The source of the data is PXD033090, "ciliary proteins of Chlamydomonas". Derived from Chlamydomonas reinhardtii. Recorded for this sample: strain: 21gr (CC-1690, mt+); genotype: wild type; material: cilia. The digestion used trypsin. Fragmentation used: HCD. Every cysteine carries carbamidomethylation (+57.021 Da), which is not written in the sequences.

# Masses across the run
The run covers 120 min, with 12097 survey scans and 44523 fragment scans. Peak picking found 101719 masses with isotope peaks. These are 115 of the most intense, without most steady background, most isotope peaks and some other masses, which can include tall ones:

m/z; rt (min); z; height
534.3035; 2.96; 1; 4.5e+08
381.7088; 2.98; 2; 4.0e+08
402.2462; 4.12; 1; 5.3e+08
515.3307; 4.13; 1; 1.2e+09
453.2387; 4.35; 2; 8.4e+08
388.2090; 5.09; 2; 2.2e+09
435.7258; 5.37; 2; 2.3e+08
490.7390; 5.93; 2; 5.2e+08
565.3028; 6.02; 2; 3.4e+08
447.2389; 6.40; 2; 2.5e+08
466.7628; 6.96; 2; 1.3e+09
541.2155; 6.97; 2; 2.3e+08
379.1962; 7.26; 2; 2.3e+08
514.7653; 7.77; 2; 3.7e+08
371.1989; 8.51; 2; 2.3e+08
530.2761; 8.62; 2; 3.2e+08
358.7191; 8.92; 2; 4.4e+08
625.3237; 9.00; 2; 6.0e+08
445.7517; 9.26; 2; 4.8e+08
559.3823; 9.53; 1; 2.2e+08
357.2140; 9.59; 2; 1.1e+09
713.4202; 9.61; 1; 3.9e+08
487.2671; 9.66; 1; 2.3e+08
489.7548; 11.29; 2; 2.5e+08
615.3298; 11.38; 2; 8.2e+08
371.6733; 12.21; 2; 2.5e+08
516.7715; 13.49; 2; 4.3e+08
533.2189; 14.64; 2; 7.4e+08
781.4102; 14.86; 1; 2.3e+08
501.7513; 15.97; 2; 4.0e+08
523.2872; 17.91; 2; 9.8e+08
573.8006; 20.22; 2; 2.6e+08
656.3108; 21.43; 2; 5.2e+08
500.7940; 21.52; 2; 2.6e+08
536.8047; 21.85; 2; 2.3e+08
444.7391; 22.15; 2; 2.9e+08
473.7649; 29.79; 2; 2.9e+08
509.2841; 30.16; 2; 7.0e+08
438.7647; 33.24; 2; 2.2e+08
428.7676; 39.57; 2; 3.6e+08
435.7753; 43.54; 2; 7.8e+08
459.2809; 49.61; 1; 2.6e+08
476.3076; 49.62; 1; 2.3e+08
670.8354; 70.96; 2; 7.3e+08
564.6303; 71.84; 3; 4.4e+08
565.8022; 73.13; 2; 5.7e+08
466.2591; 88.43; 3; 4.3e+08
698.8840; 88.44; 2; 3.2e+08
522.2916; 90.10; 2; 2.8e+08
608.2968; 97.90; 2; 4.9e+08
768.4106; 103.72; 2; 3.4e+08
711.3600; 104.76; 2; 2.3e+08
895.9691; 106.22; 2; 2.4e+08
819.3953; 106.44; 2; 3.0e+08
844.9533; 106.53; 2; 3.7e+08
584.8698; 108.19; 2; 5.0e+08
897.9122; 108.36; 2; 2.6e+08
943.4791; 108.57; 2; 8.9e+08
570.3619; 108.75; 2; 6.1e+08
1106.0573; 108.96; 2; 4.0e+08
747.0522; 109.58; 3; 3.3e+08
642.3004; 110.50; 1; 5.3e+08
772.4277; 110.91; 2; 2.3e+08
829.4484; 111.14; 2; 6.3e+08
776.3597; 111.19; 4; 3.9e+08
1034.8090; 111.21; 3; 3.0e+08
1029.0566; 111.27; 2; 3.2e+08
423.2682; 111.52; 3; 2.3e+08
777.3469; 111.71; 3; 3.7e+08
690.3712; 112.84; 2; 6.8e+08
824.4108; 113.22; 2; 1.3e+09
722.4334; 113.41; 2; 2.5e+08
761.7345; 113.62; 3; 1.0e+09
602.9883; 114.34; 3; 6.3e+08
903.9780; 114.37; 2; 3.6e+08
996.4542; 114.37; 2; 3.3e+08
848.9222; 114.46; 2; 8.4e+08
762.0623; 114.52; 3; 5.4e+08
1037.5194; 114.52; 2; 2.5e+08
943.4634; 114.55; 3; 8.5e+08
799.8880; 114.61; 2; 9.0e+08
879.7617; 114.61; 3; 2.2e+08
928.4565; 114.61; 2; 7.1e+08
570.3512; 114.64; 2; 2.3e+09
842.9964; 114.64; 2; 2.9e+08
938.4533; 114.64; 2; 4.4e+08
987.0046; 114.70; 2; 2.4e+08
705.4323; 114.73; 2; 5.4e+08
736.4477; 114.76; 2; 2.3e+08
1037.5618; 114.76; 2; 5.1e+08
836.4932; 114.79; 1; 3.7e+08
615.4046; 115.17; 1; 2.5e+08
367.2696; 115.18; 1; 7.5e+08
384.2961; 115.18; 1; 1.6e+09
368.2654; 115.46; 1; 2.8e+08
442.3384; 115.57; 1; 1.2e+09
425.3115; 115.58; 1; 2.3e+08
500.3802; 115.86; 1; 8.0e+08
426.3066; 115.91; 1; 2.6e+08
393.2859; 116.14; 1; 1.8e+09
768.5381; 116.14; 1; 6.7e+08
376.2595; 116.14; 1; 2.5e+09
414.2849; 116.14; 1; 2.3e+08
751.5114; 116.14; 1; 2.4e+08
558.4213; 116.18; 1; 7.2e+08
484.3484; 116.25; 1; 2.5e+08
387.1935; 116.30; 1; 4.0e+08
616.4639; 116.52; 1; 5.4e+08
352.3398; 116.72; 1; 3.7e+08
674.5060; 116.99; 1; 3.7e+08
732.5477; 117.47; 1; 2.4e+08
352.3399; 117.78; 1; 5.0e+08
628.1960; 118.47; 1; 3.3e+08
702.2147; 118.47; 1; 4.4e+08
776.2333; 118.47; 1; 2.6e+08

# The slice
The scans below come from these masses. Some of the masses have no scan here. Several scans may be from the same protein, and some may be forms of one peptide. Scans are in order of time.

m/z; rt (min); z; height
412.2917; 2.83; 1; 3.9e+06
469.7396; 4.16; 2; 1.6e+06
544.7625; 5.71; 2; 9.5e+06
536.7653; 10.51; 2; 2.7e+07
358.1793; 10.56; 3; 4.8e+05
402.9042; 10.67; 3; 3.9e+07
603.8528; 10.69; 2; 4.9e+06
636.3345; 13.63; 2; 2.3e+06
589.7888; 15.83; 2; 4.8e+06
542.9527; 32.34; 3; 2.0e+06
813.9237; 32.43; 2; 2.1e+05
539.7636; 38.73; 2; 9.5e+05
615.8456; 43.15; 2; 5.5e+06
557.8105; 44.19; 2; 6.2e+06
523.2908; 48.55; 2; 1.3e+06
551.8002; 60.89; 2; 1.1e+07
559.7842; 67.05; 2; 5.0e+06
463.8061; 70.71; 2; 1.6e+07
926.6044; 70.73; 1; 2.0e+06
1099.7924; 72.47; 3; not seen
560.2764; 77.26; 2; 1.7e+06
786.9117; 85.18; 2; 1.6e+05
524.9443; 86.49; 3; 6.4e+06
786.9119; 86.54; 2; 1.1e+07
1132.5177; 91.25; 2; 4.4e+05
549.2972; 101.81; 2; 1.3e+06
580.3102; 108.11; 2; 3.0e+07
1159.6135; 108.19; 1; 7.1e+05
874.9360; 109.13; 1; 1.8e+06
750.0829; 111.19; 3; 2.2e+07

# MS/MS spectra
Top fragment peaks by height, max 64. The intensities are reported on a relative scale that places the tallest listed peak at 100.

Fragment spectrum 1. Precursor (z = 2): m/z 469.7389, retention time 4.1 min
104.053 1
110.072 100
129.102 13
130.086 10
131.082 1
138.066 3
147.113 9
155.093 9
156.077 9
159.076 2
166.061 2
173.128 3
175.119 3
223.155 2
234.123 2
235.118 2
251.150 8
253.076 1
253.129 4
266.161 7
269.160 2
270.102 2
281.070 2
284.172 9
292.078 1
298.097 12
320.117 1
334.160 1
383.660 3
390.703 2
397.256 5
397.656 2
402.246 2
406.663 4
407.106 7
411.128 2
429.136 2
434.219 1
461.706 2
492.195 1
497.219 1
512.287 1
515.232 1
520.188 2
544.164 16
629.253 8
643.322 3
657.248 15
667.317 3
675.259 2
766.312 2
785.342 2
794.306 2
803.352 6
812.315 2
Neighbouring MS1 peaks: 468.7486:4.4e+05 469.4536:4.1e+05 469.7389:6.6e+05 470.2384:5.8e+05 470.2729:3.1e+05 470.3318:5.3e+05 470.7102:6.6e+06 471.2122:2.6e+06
Top candidate: no reliable match
Some peaks fit a peptide that may have been co-isolated: HCMDLHK/2 at m/z 470.71, with 147.113 y1; 284.172 y2; 298.097 b2; 397.256 y3; 429.136 b3; 544.164 b4; 643.322 y5; 657.248 b5; 794.306 b6; 803.352 y6

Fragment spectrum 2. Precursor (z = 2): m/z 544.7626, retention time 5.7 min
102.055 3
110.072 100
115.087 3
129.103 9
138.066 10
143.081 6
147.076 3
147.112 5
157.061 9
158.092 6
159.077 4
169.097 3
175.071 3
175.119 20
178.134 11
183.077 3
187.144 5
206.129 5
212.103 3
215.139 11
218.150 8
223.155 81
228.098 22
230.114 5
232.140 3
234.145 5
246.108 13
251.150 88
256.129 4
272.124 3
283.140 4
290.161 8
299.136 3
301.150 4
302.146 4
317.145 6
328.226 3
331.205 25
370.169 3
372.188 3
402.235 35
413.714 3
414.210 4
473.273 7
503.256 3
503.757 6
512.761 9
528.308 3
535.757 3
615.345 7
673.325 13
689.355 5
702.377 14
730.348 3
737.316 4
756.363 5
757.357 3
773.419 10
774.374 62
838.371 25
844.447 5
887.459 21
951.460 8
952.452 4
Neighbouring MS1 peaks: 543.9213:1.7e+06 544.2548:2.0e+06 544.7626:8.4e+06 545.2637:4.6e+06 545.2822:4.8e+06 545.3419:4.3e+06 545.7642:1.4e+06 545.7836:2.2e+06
Top candidate: HLTGSM(ox)DVGR
Match probability: 0.99
Ion assignments: 175.119 y1; 232.140 y2; 331.205 y3; 737.316 y7; 838.371 y8; 951.460 y9; 251.150 b2; 158.092 y1-17; 673.325 y7-64; 774.374 y8-64; 887.459 y9-64; 223.155 a2; 512.761 parent-64(2+); 535.757 parent-18(2+); 159.077 internal TG; 187.144 internal LT-28; 215.139 internal LT; 228.098 internal TGS-18; 246.108 internal TGS; 272.124 internal DVG; 110.072 immonium H

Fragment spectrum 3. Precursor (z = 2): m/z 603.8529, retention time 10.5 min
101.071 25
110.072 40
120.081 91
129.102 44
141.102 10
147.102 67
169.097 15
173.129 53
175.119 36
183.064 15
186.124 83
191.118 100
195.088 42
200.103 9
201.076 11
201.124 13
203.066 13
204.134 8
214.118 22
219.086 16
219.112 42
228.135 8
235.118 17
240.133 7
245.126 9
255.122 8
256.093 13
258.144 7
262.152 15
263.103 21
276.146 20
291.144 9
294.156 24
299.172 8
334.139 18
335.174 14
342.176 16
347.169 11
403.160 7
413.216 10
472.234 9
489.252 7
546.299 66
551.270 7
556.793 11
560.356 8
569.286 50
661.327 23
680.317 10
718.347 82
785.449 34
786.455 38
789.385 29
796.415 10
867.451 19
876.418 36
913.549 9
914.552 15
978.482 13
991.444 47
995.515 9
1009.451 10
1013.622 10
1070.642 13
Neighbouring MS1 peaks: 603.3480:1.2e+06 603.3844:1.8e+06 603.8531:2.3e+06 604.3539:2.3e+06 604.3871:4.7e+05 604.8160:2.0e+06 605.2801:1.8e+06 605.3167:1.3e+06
Top candidate: HGVKPETVALR
Match probability: 0.90
Ion assignments: 175.119 y1; 785.449 y7; 913.549 y8; 195.088 b2; 294.156 b3; 276.146 b3-18; 110.072 immonium H

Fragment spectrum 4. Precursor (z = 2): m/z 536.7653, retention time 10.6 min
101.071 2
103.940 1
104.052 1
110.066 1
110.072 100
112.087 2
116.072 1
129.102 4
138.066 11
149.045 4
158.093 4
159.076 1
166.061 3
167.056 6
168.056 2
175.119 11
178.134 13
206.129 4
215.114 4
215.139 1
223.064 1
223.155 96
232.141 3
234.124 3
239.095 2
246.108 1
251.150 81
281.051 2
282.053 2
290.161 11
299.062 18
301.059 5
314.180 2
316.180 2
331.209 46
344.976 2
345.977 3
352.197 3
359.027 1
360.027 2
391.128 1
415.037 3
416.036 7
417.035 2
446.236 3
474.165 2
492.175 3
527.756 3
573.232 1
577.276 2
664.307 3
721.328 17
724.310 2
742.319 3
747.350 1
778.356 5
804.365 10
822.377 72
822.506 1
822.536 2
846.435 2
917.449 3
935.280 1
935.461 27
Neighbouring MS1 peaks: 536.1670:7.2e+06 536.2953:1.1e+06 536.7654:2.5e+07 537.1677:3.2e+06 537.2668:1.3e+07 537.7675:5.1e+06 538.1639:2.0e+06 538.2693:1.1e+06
Against scan 2, this peptide measures about 15.99 Da lighter. Recurring here: that scan's b2, y1, y2 and y3. Shifted by that mass: scan 2's y7 to 721.328, y8 to 822.377, y9 to 935.461.
Top candidate: HLTGSMDVGR
Match probability: 0.99
Ion assignments: 175.119 y1; 232.141 y2; 331.209 y3; 446.236 y4; 577.276 y5; 664.307 y6; 721.328 y7; 822.377 y8; 935.461 y9; 251.150 b2; 352.197 b3; 742.319 b7; 158.093 y1-17; 215.114 y2-17; 314.180 y3-17; 804.365 y8-18; 917.449 y9-18; 724.310 b7-18; 223.155 a2; 527.756 parent-18(2+); 159.076 internal TG; 215.139 internal LT; 246.108 internal TGS; 391.128 internal GSMD; 104.052 immonium M; 110.072 immonium H; 112.087 immonium R-17

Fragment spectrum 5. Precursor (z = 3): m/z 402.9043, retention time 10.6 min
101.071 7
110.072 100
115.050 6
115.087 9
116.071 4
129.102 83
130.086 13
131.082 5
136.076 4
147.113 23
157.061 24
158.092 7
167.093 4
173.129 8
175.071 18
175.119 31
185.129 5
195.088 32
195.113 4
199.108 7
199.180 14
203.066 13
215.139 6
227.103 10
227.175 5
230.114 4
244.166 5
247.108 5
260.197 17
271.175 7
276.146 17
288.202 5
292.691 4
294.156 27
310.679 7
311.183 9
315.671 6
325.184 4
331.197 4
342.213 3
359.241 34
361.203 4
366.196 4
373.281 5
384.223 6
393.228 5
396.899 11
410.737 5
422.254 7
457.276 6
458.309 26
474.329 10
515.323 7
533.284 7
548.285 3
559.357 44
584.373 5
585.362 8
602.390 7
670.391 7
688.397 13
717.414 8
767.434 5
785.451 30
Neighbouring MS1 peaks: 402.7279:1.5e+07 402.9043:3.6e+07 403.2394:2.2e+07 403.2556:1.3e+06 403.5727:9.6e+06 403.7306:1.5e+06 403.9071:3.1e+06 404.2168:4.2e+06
Same neutral mass as scan 3, in a different charge state and at about the same time. Recurring here: scan 3's b2, b3, y1 and y7.
Top candidate: HGVKPETVALR
Match probability: 0.99
Ion assignments: 175.119 y1; 288.202 y2; 359.241 y3; 458.309 y4; 559.357 y5; 688.397 y6; 785.451 y7; 393.228 y7(2+); 457.276 y8(2+); 195.088 b2; 294.156 b3; 422.254 b4; 158.092 y1-17; 271.175 y2-17; 342.213 y3-17; 670.391 y6-18; 767.434 y7-18; 384.223 y7-18(2+); 276.146 b3-18; 315.671 b6-18(2+); 366.196 b7-18(2+); 167.093 a2; 396.899 parent-18(3+); 185.129 internal AL; 199.108 internal PE-28; 227.103 internal PE; 110.072 immonium H

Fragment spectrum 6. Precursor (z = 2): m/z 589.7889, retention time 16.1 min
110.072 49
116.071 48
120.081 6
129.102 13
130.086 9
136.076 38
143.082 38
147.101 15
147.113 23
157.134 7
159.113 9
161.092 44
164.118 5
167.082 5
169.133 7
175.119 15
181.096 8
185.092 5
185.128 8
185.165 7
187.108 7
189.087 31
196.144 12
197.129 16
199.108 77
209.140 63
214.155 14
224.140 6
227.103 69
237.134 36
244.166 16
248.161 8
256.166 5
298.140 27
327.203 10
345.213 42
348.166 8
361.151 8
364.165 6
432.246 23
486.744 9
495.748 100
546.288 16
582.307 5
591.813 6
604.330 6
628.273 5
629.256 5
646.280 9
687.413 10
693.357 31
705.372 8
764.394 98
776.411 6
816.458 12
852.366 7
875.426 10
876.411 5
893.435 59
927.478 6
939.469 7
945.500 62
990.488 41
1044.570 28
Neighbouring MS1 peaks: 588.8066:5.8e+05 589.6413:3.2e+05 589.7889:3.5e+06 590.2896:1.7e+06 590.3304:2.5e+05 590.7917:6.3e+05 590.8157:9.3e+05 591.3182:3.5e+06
Top candidate: AALATGACVGCK
Match probability: 0.90
Ion assignments: 147.113 y1; 364.165 y3; 852.366 y8; 143.082 b2; 256.166 b3; 327.203 b4; 129.102 y1-18; 130.086 y1-17

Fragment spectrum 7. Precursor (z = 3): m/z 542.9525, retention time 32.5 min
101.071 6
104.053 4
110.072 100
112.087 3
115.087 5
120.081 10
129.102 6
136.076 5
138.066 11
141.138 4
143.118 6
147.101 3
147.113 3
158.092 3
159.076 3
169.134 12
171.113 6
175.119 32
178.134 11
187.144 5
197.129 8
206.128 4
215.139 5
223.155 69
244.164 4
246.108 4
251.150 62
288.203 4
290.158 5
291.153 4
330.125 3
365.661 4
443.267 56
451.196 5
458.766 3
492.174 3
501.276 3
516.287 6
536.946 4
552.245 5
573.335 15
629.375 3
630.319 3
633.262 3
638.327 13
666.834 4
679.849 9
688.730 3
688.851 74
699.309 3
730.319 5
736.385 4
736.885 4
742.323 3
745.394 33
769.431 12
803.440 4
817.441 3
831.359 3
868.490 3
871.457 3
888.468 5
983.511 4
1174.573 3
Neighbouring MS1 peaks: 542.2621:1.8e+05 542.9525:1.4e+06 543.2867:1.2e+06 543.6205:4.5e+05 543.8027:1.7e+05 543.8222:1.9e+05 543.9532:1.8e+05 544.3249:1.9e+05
Relative to scan 4, the neutral mass is about 554.32 Da heavier. Recurring here: scan 4's b2, b7 and y1.
Top candidate: HLTGSMDVGRPSTLR
Match probability: 0.99
Ion assignments: 175.119 y1; 288.203 y2; 573.335 y5; 443.267 y8(2+); 638.327 y12(2+); 688.851 y13(2+); 745.394 y14(2+); 251.150 b2; 742.323 b7; 158.092 y1-17; 769.431 y7-17; 679.849 y13-18(2+); 736.385 y14-18(2+); 736.885 y14-17(2+); 223.155 a2; 536.946 parent-18(3+); 159.076 internal TG; 187.144 internal LT-28; 197.129 internal LT-18; 215.139 internal LT; 246.108 internal TGS; 104.053 immonium M; 110.072 immonium H; 112.087 immonium R-17

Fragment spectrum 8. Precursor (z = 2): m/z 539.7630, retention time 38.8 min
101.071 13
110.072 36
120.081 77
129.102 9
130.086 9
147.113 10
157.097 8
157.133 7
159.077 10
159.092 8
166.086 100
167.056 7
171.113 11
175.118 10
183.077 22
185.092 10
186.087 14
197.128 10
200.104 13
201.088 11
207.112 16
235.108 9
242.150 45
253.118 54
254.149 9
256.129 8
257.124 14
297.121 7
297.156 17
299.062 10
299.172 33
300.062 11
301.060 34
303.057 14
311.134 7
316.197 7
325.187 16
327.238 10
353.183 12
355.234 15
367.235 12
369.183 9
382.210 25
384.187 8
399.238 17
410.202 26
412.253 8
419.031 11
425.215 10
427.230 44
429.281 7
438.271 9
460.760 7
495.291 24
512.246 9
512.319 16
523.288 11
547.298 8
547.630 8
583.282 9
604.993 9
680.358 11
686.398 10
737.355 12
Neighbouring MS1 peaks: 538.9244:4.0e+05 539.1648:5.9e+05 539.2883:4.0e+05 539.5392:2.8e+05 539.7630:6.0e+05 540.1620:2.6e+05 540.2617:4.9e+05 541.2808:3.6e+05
Top candidate: SPAQQAATASF
Match probability: 0.99
Ion assignments: 166.086 y1; 253.118 y2; 185.092 b2; 256.129 b3; 384.187 b4; 512.246 b5; 583.282 b6; 235.108 y2-18; 737.355 b8-18; 157.097 a2; 297.156 internal PAQ; 425.215 internal PAQQ; 101.071 immonium Q; 120.081 immonium F

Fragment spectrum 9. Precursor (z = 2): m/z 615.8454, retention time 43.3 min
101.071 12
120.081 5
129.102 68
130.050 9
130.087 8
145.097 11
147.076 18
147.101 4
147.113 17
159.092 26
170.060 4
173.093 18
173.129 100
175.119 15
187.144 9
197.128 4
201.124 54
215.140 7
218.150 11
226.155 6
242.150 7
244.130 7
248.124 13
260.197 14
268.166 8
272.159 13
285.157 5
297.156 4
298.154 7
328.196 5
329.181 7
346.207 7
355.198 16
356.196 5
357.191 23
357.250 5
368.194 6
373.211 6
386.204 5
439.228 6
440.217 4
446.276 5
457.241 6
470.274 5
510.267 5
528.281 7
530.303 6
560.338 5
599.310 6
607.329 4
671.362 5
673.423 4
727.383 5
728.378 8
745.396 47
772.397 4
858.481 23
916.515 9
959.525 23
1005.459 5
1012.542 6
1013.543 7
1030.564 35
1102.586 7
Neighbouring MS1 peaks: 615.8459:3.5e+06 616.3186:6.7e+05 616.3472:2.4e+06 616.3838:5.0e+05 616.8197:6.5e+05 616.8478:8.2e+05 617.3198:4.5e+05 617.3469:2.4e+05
Top candidate: KWNELTIQAK
Match probability: 0.99
Ion assignments: 147.113 y1; 218.150 y2; 346.207 y3; 560.338 y5; 673.423 y6; 916.515 y8; 1102.586 y9; 671.362 b5; 772.397 b6; 1013.543 b8; 129.102 y1-18; 130.087 y1-17; 201.124 y2-17; 328.196 y3-18; 329.181 y3-17; 272.159 y5-17(2+); 298.154 b2-17; 607.329 parent-17(2+); 101.071 immonium Q; 159.092 immonium W
Another precursor seems to contribute: SIATLQSNQLR/2 at m/z 615.84, with 175.119 y1; 530.303 y4; 745.396 y6; 858.481 y7; 959.525 y8; 1030.564 y9

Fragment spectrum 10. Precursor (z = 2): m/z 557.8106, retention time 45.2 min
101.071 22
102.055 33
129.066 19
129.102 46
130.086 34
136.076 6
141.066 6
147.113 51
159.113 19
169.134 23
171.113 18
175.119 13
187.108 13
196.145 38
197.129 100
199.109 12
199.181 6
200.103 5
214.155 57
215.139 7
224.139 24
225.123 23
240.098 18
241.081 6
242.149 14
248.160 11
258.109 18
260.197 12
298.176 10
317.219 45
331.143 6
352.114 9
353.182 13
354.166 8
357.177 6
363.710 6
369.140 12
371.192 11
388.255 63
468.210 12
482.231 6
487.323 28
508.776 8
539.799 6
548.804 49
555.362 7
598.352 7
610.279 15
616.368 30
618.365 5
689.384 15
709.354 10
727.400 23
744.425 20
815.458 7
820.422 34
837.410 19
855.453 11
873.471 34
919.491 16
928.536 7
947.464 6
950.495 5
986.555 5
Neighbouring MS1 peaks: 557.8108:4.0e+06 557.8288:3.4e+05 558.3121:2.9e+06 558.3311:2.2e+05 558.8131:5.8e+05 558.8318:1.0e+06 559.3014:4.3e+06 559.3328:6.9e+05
Top candidate: QLEQEVAGLK
Match probability: 0.99
Ion assignments: 147.113 y1; 260.197 y2; 317.219 y3; 388.255 y4; 487.323 y5; 616.368 y6; 744.425 y7; 873.471 y8; 986.555 y9; 242.149 b2; 371.192 b3; 129.102 y1-18; 130.086 y1-17; 598.352 y6-18; 727.400 y7-17; 363.710 y7-18(2+); 855.453 y8-18; 224.139 b2-18; 225.123 b2-17; 353.182 b3-18; 354.166 b3-17; 610.279 b5-18; 709.354 b6-18; 837.410 b8-18; 950.495 b9-18; 101.071 a1; 214.155 a2; 548.804 parent-18(2+); 129.066 internal AG; 171.113 internal VA; 240.098 internal EQ-18; 258.109 internal EQ; 357.177 internal QEV; 102.055 immonium E

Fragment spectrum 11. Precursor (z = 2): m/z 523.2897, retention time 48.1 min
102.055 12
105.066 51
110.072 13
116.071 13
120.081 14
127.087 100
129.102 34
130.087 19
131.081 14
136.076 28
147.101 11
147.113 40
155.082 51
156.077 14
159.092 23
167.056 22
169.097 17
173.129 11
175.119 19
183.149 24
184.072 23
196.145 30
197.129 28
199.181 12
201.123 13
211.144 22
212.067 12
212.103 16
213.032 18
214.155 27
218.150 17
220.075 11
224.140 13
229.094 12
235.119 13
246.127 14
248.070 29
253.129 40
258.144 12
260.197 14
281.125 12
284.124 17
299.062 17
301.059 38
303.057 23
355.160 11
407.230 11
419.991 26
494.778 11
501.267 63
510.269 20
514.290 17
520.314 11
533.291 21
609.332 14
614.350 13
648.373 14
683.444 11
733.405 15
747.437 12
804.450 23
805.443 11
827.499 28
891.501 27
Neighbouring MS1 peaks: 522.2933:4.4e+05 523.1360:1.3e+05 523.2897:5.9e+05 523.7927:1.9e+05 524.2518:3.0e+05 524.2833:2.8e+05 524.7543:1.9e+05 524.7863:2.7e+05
Top candidate: GPGSVQLM(ox)LK
Match probability: 0.99
Ion assignments: 147.113 y1; 260.197 y2; 407.230 y3; 520.314 y4; 648.373 y5; 747.437 y6; 891.501 y8; 494.778 y9(2+); 155.082 b2; 212.103 b3; 129.102 y1-18; 130.087 y1-17; 683.444 y6-64; 827.499 y8-64; 281.125 b4-18; 127.087 a2; 514.290 parent-18(2+)

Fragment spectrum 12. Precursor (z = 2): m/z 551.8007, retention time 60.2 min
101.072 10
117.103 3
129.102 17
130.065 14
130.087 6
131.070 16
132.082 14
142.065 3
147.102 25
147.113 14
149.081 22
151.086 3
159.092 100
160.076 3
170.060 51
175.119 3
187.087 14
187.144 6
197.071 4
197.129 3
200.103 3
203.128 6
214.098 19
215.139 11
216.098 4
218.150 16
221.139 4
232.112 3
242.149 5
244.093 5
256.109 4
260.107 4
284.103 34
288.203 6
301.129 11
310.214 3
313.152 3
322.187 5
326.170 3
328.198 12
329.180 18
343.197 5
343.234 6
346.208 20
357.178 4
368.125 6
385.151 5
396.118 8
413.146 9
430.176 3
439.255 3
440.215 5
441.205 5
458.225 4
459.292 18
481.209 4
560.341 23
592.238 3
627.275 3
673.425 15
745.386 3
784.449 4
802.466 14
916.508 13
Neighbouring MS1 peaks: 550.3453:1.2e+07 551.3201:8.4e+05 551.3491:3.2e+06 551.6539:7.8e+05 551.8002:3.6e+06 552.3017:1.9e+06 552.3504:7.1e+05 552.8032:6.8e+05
Relative to scan 9, this peptide measures about 128.09 Da lighter. Recurring here: that scan's y1, y2, y3, y5, y6 and y8.
Top candidate: WNELTIQAK
Match probability: 0.99
Ion assignments: 147.113 y1; 218.150 y2; 346.208 y3; 459.292 y4; 560.341 y5; 673.425 y6; 802.466 y7; 916.508 y8; 301.129 b2; 430.176 b3; 129.102 y1-18; 130.087 y1-17; 328.198 y3-18; 329.180 y3-17; 784.449 y7-18; 284.103 b2-17; 413.146 b3-17; 627.275 b5-17; 187.144 internal LT-28; 197.129 internal LT-18; 200.103 internal QA; 215.139 internal LT; 216.098 internal NE-28; 242.149 internal IQ; 244.093 internal NE; 343.197 internal TIQ; 357.178 internal NEL; 458.225 internal NELT; 101.072 immonium Q; 159.092 immonium W

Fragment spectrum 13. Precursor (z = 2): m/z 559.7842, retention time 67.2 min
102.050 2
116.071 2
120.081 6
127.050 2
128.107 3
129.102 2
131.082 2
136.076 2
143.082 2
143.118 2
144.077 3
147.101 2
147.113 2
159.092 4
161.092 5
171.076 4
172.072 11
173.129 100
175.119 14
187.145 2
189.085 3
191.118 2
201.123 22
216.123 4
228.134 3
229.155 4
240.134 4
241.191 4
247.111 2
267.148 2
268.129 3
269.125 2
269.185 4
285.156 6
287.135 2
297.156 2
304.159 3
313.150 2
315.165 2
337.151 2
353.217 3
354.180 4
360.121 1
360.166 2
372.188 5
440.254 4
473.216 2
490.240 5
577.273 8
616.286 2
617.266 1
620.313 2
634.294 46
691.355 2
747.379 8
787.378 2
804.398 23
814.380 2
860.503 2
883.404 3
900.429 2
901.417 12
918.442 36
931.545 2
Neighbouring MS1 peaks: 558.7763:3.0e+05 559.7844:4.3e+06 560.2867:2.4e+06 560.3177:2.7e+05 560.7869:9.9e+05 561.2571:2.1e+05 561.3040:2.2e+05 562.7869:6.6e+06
Top candidate: SLNGLGSWER
Match probability: 0.99
Ion assignments: 175.119 y1; 304.159 y2; 490.240 y3; 577.273 y4; 634.294 y5; 747.379 y6; 804.398 y7; 918.442 y8; 201.123 b2; 315.165 b3; 372.188 b4; 287.135 y2-17; 473.216 y3-17; 616.286 y5-18; 617.266 y5-17; 787.378 y7-17; 900.429 y8-18; 901.417 y8-17; 297.156 b3-18; 354.180 b4-18; 173.129 a2; 144.077 internal NG-28; 172.072 internal NG; 228.134 internal LN; 285.156 internal LNG; 159.092 immonium W

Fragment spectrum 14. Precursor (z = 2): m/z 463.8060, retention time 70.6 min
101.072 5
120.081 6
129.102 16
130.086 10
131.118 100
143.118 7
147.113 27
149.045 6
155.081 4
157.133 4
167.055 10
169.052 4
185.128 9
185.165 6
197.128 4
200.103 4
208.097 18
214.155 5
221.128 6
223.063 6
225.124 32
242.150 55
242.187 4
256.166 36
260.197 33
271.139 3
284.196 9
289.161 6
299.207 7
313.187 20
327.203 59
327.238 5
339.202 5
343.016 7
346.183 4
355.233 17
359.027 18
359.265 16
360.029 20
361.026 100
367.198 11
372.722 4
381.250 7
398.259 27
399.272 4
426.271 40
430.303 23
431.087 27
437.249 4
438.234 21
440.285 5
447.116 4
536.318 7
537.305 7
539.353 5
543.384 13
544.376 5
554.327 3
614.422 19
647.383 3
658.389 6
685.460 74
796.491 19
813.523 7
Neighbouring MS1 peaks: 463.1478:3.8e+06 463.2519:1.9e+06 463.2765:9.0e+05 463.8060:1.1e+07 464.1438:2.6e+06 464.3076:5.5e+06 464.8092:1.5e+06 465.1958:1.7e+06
Top candidate: LQAALAVIK
Match probability: 0.99
Ion assignments: 147.113 y1; 260.197 y2; 359.265 y3; 430.303 y4; 543.384 y5; 614.422 y6; 685.460 y7; 813.523 y8; 242.150 b2; 313.187 b3; 129.102 y1-18; 130.086 y1-17; 242.187 y2-18; 796.491 y8-17; 225.124 b2-17; 367.198 b4-17; 214.155 a2; 256.166 internal AAL; 271.139 internal QAA; 284.196 internal LAV; 327.203 internal AALA; 355.233 internal ALAV; 101.072 immonium Q

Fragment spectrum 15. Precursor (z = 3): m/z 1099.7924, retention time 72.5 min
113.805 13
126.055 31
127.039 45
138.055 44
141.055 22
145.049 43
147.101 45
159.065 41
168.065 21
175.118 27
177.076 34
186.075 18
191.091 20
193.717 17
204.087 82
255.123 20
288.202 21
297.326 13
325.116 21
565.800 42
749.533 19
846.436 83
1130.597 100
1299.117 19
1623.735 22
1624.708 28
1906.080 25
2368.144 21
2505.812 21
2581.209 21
Top candidate: no reliable match

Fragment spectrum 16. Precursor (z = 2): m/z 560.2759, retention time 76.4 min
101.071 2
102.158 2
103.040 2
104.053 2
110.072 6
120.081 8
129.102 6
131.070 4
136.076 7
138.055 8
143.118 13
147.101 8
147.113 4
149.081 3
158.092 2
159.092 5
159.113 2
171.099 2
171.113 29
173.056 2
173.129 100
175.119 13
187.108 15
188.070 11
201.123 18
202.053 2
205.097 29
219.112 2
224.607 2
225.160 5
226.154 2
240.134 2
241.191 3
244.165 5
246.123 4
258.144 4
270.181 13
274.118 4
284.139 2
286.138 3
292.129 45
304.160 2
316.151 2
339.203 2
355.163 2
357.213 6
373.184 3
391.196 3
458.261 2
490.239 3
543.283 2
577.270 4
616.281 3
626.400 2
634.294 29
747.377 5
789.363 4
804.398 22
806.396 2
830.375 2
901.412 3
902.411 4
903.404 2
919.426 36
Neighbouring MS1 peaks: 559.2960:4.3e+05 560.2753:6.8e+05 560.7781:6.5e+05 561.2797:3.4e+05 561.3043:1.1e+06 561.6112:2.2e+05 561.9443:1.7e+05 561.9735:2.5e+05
Against scan 13, this peptide measures about 0.98 Da heavier. The peaks in common include scan 13's b2, y1, y2, y3, y4, y5, y6 and y7. Shifted by that mass: scan 13's b3 to 316.151, y8 to 919.426.
Top candidate: SLN(deam)GLGSWER
Match probability: 0.99
Ion assignments: 175.119 y1; 304.160 y2; 490.239 y3; 577.270 y4; 634.294 y5; 747.377 y6; 804.398 y7; 919.426 y8; 201.123 b2; 316.151 b3; 543.283 b6; 158.092 y1-17; 616.281 y5-18; 901.412 y8-18; 902.411 y8-17; 355.163 b4-18; 173.129 a2; 143.118 internal GL-28; 171.113 internal GL; 173.056 internal N(deam)G; 240.134 internal LGS-18; 246.123 internal SW-28; 258.144 internal LGS; 274.118 internal SW; 286.138 internal LN(deam)G; 159.092 immonium W

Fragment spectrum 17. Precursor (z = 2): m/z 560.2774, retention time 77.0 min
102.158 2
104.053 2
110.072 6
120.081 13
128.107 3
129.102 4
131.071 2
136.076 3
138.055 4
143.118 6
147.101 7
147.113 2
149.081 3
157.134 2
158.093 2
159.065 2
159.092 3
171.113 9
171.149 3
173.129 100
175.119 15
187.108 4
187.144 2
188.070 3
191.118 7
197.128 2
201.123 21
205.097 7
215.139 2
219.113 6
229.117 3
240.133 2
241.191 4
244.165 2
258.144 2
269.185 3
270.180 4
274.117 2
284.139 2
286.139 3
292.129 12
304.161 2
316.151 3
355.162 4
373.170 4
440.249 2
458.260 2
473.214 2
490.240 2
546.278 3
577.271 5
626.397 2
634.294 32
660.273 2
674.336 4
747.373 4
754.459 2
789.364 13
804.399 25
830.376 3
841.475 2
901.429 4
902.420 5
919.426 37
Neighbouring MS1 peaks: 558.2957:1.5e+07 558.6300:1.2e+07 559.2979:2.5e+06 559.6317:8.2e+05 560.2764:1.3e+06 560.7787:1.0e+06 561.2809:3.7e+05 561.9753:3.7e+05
Same precursor as scan 16. Recurring here: that scan's y1, y2, y3, y4, y5, y6, y7 and y8.
Top candidate: SLN(deam)GLGSWER
Match probability: 0.99
Ion assignments: 175.119 y1; 304.161 y2; 490.240 y3; 577.271 y4; 634.294 y5; 747.373 y6; 804.399 y7; 919.426 y8; 201.123 b2; 316.151 b3; 373.170 b4; 158.093 y1-17; 473.214 y3-17; 355.162 b4-18; 173.129 a2; 143.118 internal GL-28; 171.113 internal GL; 229.117 internal LN(deam); 240.133 internal LGS-18; 258.144 internal LGS; 274.117 internal SW; 286.139 internal LN(deam)G; 159.092 immonium W

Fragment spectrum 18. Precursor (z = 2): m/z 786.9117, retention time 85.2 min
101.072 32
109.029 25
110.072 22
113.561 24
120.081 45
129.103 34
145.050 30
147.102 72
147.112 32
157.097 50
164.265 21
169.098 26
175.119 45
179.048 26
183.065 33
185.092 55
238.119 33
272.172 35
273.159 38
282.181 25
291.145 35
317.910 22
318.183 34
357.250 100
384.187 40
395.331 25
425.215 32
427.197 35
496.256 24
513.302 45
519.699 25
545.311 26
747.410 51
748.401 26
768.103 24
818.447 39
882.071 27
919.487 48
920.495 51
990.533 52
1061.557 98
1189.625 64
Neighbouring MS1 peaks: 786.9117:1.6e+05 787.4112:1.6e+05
Compared with scan 8, the neutral mass is about 494.30 Da heavier. Recurring here: that scan's b2 and b4. Moved by the same mass: that scan's y2 to 747.410 (y7 here).
Top candidate: SPAQQAATASFAGLPR
Match probability: 0.99
Ion assignments: 175.119 y1; 272.172 y2; 747.410 y7; 818.447 y8; 919.487 y9; 990.533 y10; 1061.557 y11; 1189.625 y12; 185.092 b2; 384.187 b4; 238.119 b3-18; 157.097 a2; 169.098 internal PA; 425.215 internal PAQQ; 101.072 immonium Q; 120.081 immonium F; 920.495 y9 M+1

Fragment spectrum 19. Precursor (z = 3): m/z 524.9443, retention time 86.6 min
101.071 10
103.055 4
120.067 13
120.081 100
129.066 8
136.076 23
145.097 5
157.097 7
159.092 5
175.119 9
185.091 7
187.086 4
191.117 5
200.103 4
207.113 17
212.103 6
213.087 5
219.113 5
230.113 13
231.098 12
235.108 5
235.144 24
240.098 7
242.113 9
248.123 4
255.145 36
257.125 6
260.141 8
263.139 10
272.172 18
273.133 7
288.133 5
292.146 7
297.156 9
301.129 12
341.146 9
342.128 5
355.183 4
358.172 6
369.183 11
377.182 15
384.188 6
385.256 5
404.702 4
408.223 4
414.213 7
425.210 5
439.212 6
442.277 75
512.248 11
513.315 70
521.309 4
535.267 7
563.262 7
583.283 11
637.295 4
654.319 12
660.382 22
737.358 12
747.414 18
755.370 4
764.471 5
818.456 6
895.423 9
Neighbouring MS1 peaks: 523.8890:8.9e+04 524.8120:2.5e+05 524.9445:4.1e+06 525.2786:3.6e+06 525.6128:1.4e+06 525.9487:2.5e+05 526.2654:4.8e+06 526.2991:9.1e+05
The same neutral mass as scan 18, at another charge. The peaks in common include that scan's b2, b4, y1, y2, y7 and y8.
Top candidate: SPAQQAATASFAGLPR
Match probability: 0.99
Ion assignments: 175.119 y1; 272.172 y2; 385.256 y3; 442.277 y4; 513.315 y5; 660.382 y6; 747.414 y7; 818.456 y8; 185.091 b2; 384.188 b4; 512.248 b5; 583.283 b6; 654.319 b7; 755.370 b8; 255.145 y2-17; 637.295 b7-17; 737.358 b8-18; 895.423 b10-18; 157.097 a2; 129.066 internal AG; 191.117 internal FA-28; 200.103 internal AQ; 207.113 internal SF-28; 219.113 internal FA; 235.108 internal SF; 257.125 internal QQ; 297.156 internal PAQ; 377.182 internal ASFA; 101.071 immonium Q; 120.081 immonium F

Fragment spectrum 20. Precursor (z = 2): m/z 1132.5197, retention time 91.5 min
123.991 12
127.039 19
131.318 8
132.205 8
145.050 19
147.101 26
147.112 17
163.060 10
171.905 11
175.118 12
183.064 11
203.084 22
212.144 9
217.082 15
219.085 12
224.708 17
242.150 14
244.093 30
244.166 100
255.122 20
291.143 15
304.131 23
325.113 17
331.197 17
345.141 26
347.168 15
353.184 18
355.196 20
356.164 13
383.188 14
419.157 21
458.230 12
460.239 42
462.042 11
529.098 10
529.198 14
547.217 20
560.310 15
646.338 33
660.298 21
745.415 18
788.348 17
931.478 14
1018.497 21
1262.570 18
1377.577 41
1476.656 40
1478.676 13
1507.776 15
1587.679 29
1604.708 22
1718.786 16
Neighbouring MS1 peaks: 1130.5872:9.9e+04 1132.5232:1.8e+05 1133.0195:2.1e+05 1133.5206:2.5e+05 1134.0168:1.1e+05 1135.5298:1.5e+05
Top candidate: MATDQLQVDEDSGEVSVSEPK
Match probability: 0.99
Ion assignments: 147.112 y1; 244.166 y2; 460.239 y4; 646.338 y6; 745.415 y7; 931.478 y9; 1018.497 y10; 1262.570 y12; 1377.577 y13; 1476.656 y14; 1604.708 y15; 203.084 b2; 304.131 b3; 419.157 b4; 547.217 b5; 660.298 b6; 788.348 b7; 355.196 y3-18; 1587.679 y15-17; 529.198 b5-18; 217.082 internal TD; 242.150 internal QL; 244.093 internal DQ; 345.141 internal TDQ

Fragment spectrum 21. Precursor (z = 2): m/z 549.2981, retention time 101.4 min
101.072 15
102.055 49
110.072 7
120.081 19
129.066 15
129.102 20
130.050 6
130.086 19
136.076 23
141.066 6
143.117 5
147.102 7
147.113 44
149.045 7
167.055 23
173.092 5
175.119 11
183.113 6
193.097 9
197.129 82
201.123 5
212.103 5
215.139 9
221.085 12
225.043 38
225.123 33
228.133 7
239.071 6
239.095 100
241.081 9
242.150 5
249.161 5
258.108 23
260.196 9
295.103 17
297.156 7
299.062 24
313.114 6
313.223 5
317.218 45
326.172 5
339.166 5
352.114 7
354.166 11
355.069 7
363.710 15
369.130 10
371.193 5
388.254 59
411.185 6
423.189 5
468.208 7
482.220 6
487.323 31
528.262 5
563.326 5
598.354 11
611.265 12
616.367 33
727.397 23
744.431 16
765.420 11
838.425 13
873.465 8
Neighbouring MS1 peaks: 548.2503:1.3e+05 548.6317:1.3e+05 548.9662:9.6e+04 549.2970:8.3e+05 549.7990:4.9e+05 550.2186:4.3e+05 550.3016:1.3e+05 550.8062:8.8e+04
Compared with scan 10, the neutral mass is about 17.03 Da lighter. Recurring here: scan 10's y1, y2, y3, y4, y5, y6, y7 and y8. Shifted by that mass: that scan's b2 to 225.123, b3 to 354.166.
Top candidate: (pyro)-QLEQEVAGLK
Match probability: 0.99
Ion assignments: 147.113 y1; 260.196 y2; 317.218 y3; 388.254 y4; 487.323 y5; 616.367 y6; 744.431 y7; 873.465 y8; 225.123 b2; 354.166 b3; 482.220 b4; 611.265 b5; 129.102 y1-18; 130.086 y1-17; 598.354 y6-18; 727.397 y7-17; 363.710 y7-18(2+); 197.129 a2; 326.172 a3; 129.066 internal AG; 228.133 internal VAG; 242.150 internal AGL; 258.108 internal EQ; 371.193 internal LEQ; 101.072 immonium Q; 102.055 immonium E

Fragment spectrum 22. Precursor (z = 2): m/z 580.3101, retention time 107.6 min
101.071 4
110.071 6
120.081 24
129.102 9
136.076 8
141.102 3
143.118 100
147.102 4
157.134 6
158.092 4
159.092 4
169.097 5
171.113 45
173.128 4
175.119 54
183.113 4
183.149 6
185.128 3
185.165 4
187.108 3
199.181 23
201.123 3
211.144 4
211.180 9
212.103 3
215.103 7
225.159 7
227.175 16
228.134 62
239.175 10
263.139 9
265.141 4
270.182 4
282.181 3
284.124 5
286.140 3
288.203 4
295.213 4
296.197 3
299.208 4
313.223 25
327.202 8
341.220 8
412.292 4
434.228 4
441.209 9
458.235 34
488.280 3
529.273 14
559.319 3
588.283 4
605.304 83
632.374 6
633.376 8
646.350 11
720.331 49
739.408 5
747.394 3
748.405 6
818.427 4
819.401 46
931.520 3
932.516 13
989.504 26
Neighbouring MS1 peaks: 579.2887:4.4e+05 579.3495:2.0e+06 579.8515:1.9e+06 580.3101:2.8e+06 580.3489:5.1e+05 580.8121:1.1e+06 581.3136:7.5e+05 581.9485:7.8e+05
Top candidate: GIGLVDFPADR
Match probability: 0.99
Ion assignments: 175.119 y1; 458.235 y4; 605.304 y5; 720.331 y6; 819.401 y7; 989.504 y9; 171.113 b2; 228.134 b3; 341.220 b4; 158.092 y1-17; 441.209 y4-17; 588.283 y5-17; 143.118 a2; 313.223 a4; 141.102 internal PA-28; 169.097 internal PA; 187.108 internal VD-28; 215.103 internal VD; 270.182 internal GLV; 284.124 internal PAD; 120.081 immonium F

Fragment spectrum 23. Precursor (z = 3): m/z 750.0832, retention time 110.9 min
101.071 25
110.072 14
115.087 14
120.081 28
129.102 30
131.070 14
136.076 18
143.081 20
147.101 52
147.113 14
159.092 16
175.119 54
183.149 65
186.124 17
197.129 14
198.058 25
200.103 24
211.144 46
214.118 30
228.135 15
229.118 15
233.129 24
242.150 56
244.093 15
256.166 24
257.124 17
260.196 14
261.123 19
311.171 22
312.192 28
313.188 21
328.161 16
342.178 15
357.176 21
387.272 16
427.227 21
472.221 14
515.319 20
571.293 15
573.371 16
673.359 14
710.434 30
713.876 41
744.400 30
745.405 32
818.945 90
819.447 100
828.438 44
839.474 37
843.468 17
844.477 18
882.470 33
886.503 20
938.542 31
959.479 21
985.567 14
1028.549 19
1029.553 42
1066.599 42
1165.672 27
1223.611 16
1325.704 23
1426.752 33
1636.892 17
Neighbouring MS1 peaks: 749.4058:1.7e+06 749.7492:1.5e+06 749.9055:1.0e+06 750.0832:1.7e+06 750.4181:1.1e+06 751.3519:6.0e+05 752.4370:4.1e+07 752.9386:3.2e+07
Top candidate: AAIQAGVPITCVQVEHSVLVR via the M+1 peak
Match probability: 0.99
Ion assignments: 175.119 y1; 387.272 y3; 573.371 y5; 710.434 y6; 839.474 y7; 938.542 y8; 1066.599 y9; 1165.672 y10; 1325.704 y11; 1426.752 y12; 713.876 y12(2+); 1636.892 y14; 818.945 y14(2+); 143.081 b2; 256.166 b3; 1028.549 b20-17(2+); 115.087 a2; 228.135 internal AGV; 257.124 internal QAG; 312.192 internal PIT; 313.188 internal AIQ; 357.176 internal QVE; 472.221 internal PITC; 571.293 internal PITCV; 101.071 immonium Q; 110.072 immonium H; 819.447 y14(2+) M+1

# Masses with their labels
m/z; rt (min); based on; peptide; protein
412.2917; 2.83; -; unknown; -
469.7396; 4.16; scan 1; unknown; -
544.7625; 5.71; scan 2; HLTGSM(ox)DVGR; Uncharacterized protein (A8IZF3)
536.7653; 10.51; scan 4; HLTGSMDVGR; Uncharacterized protein (A8IZF3)
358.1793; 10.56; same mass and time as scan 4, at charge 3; HLTGSMDVGR; Uncharacterized protein (A8IZF3)
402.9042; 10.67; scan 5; HGVKPETVALR; RSP5
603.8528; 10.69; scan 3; HGVKPETVALR; RSP5
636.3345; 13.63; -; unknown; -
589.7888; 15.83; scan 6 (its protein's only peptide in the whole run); AALATGACVGCK; Uncharacterized protein (A0A2K3DR00) (rests on one peptide)
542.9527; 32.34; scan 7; HLTGSMDVGRPSTLR; Uncharacterized protein (A8IZF3)
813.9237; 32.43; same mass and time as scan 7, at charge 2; HLTGSMDVGRPSTLR; Uncharacterized protein (A8IZF3)
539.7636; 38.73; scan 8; SPAQQAATASF; Uncharacterized protein (A8IZF3)
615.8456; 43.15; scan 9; KWNELTIQAK; RSP5
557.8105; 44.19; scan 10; QLEQEVAGLK; RSP5
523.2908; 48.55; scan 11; GPGSVQLM(ox)LK; RSP5
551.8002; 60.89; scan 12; WNELTIQAK; RSP5
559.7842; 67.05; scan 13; SLNGLGSWER; Uncharacterized protein (A8IZF3)
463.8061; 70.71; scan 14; LQAALAVIK; RSP5
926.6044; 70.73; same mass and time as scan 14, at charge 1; LQAALAVIK; RSP5
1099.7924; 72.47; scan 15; unknown; -
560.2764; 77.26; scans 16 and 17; SLN(deam)GLGSWER; Uncharacterized protein (A8IZF3)
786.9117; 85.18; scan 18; SPAQQAATASFAGLPR; Uncharacterized protein (A8IZF3)
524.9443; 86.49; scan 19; SPAQQAATASFAGLPR; Uncharacterized protein (A8IZF3)
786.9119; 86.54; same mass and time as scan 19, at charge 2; SPAQQAATASFAGLPR; Uncharacterized protein (A8IZF3)
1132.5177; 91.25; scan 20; MATDQLQVDEDSGEVSVSEPK; RSP5
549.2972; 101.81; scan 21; (pyro)-QLEQEVAGLK; RSP5
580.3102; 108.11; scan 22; GIGLVDFPADR; RSP5
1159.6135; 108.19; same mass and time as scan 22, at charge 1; GIGLVDFPADR; RSP5
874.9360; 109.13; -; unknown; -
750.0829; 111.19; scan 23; AAIQAGVPITCVQVEHSVLVR via the M+1 peak; RSP5

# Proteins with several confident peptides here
- Scans 2, 4, 7, 8, 13, 16, 17, 18 and 19: 5 peptides of Uncharacterized protein (CHLRE_08g375050v5, A8IZF3). These scans cover residues 243-252 and 256-286 of its 287 residues.
- Scans 3, 5, 9, 10, 11, 12, 14, 20, 21, 22 and 23: 9 peptides of Flagellar radial spoke protein 5 (RSP5, Q27YU7). These scans cover residues 102-121, 226-235, 309-329, 333-343, 346-366, 431-439 and 445-455 of its 527 residues.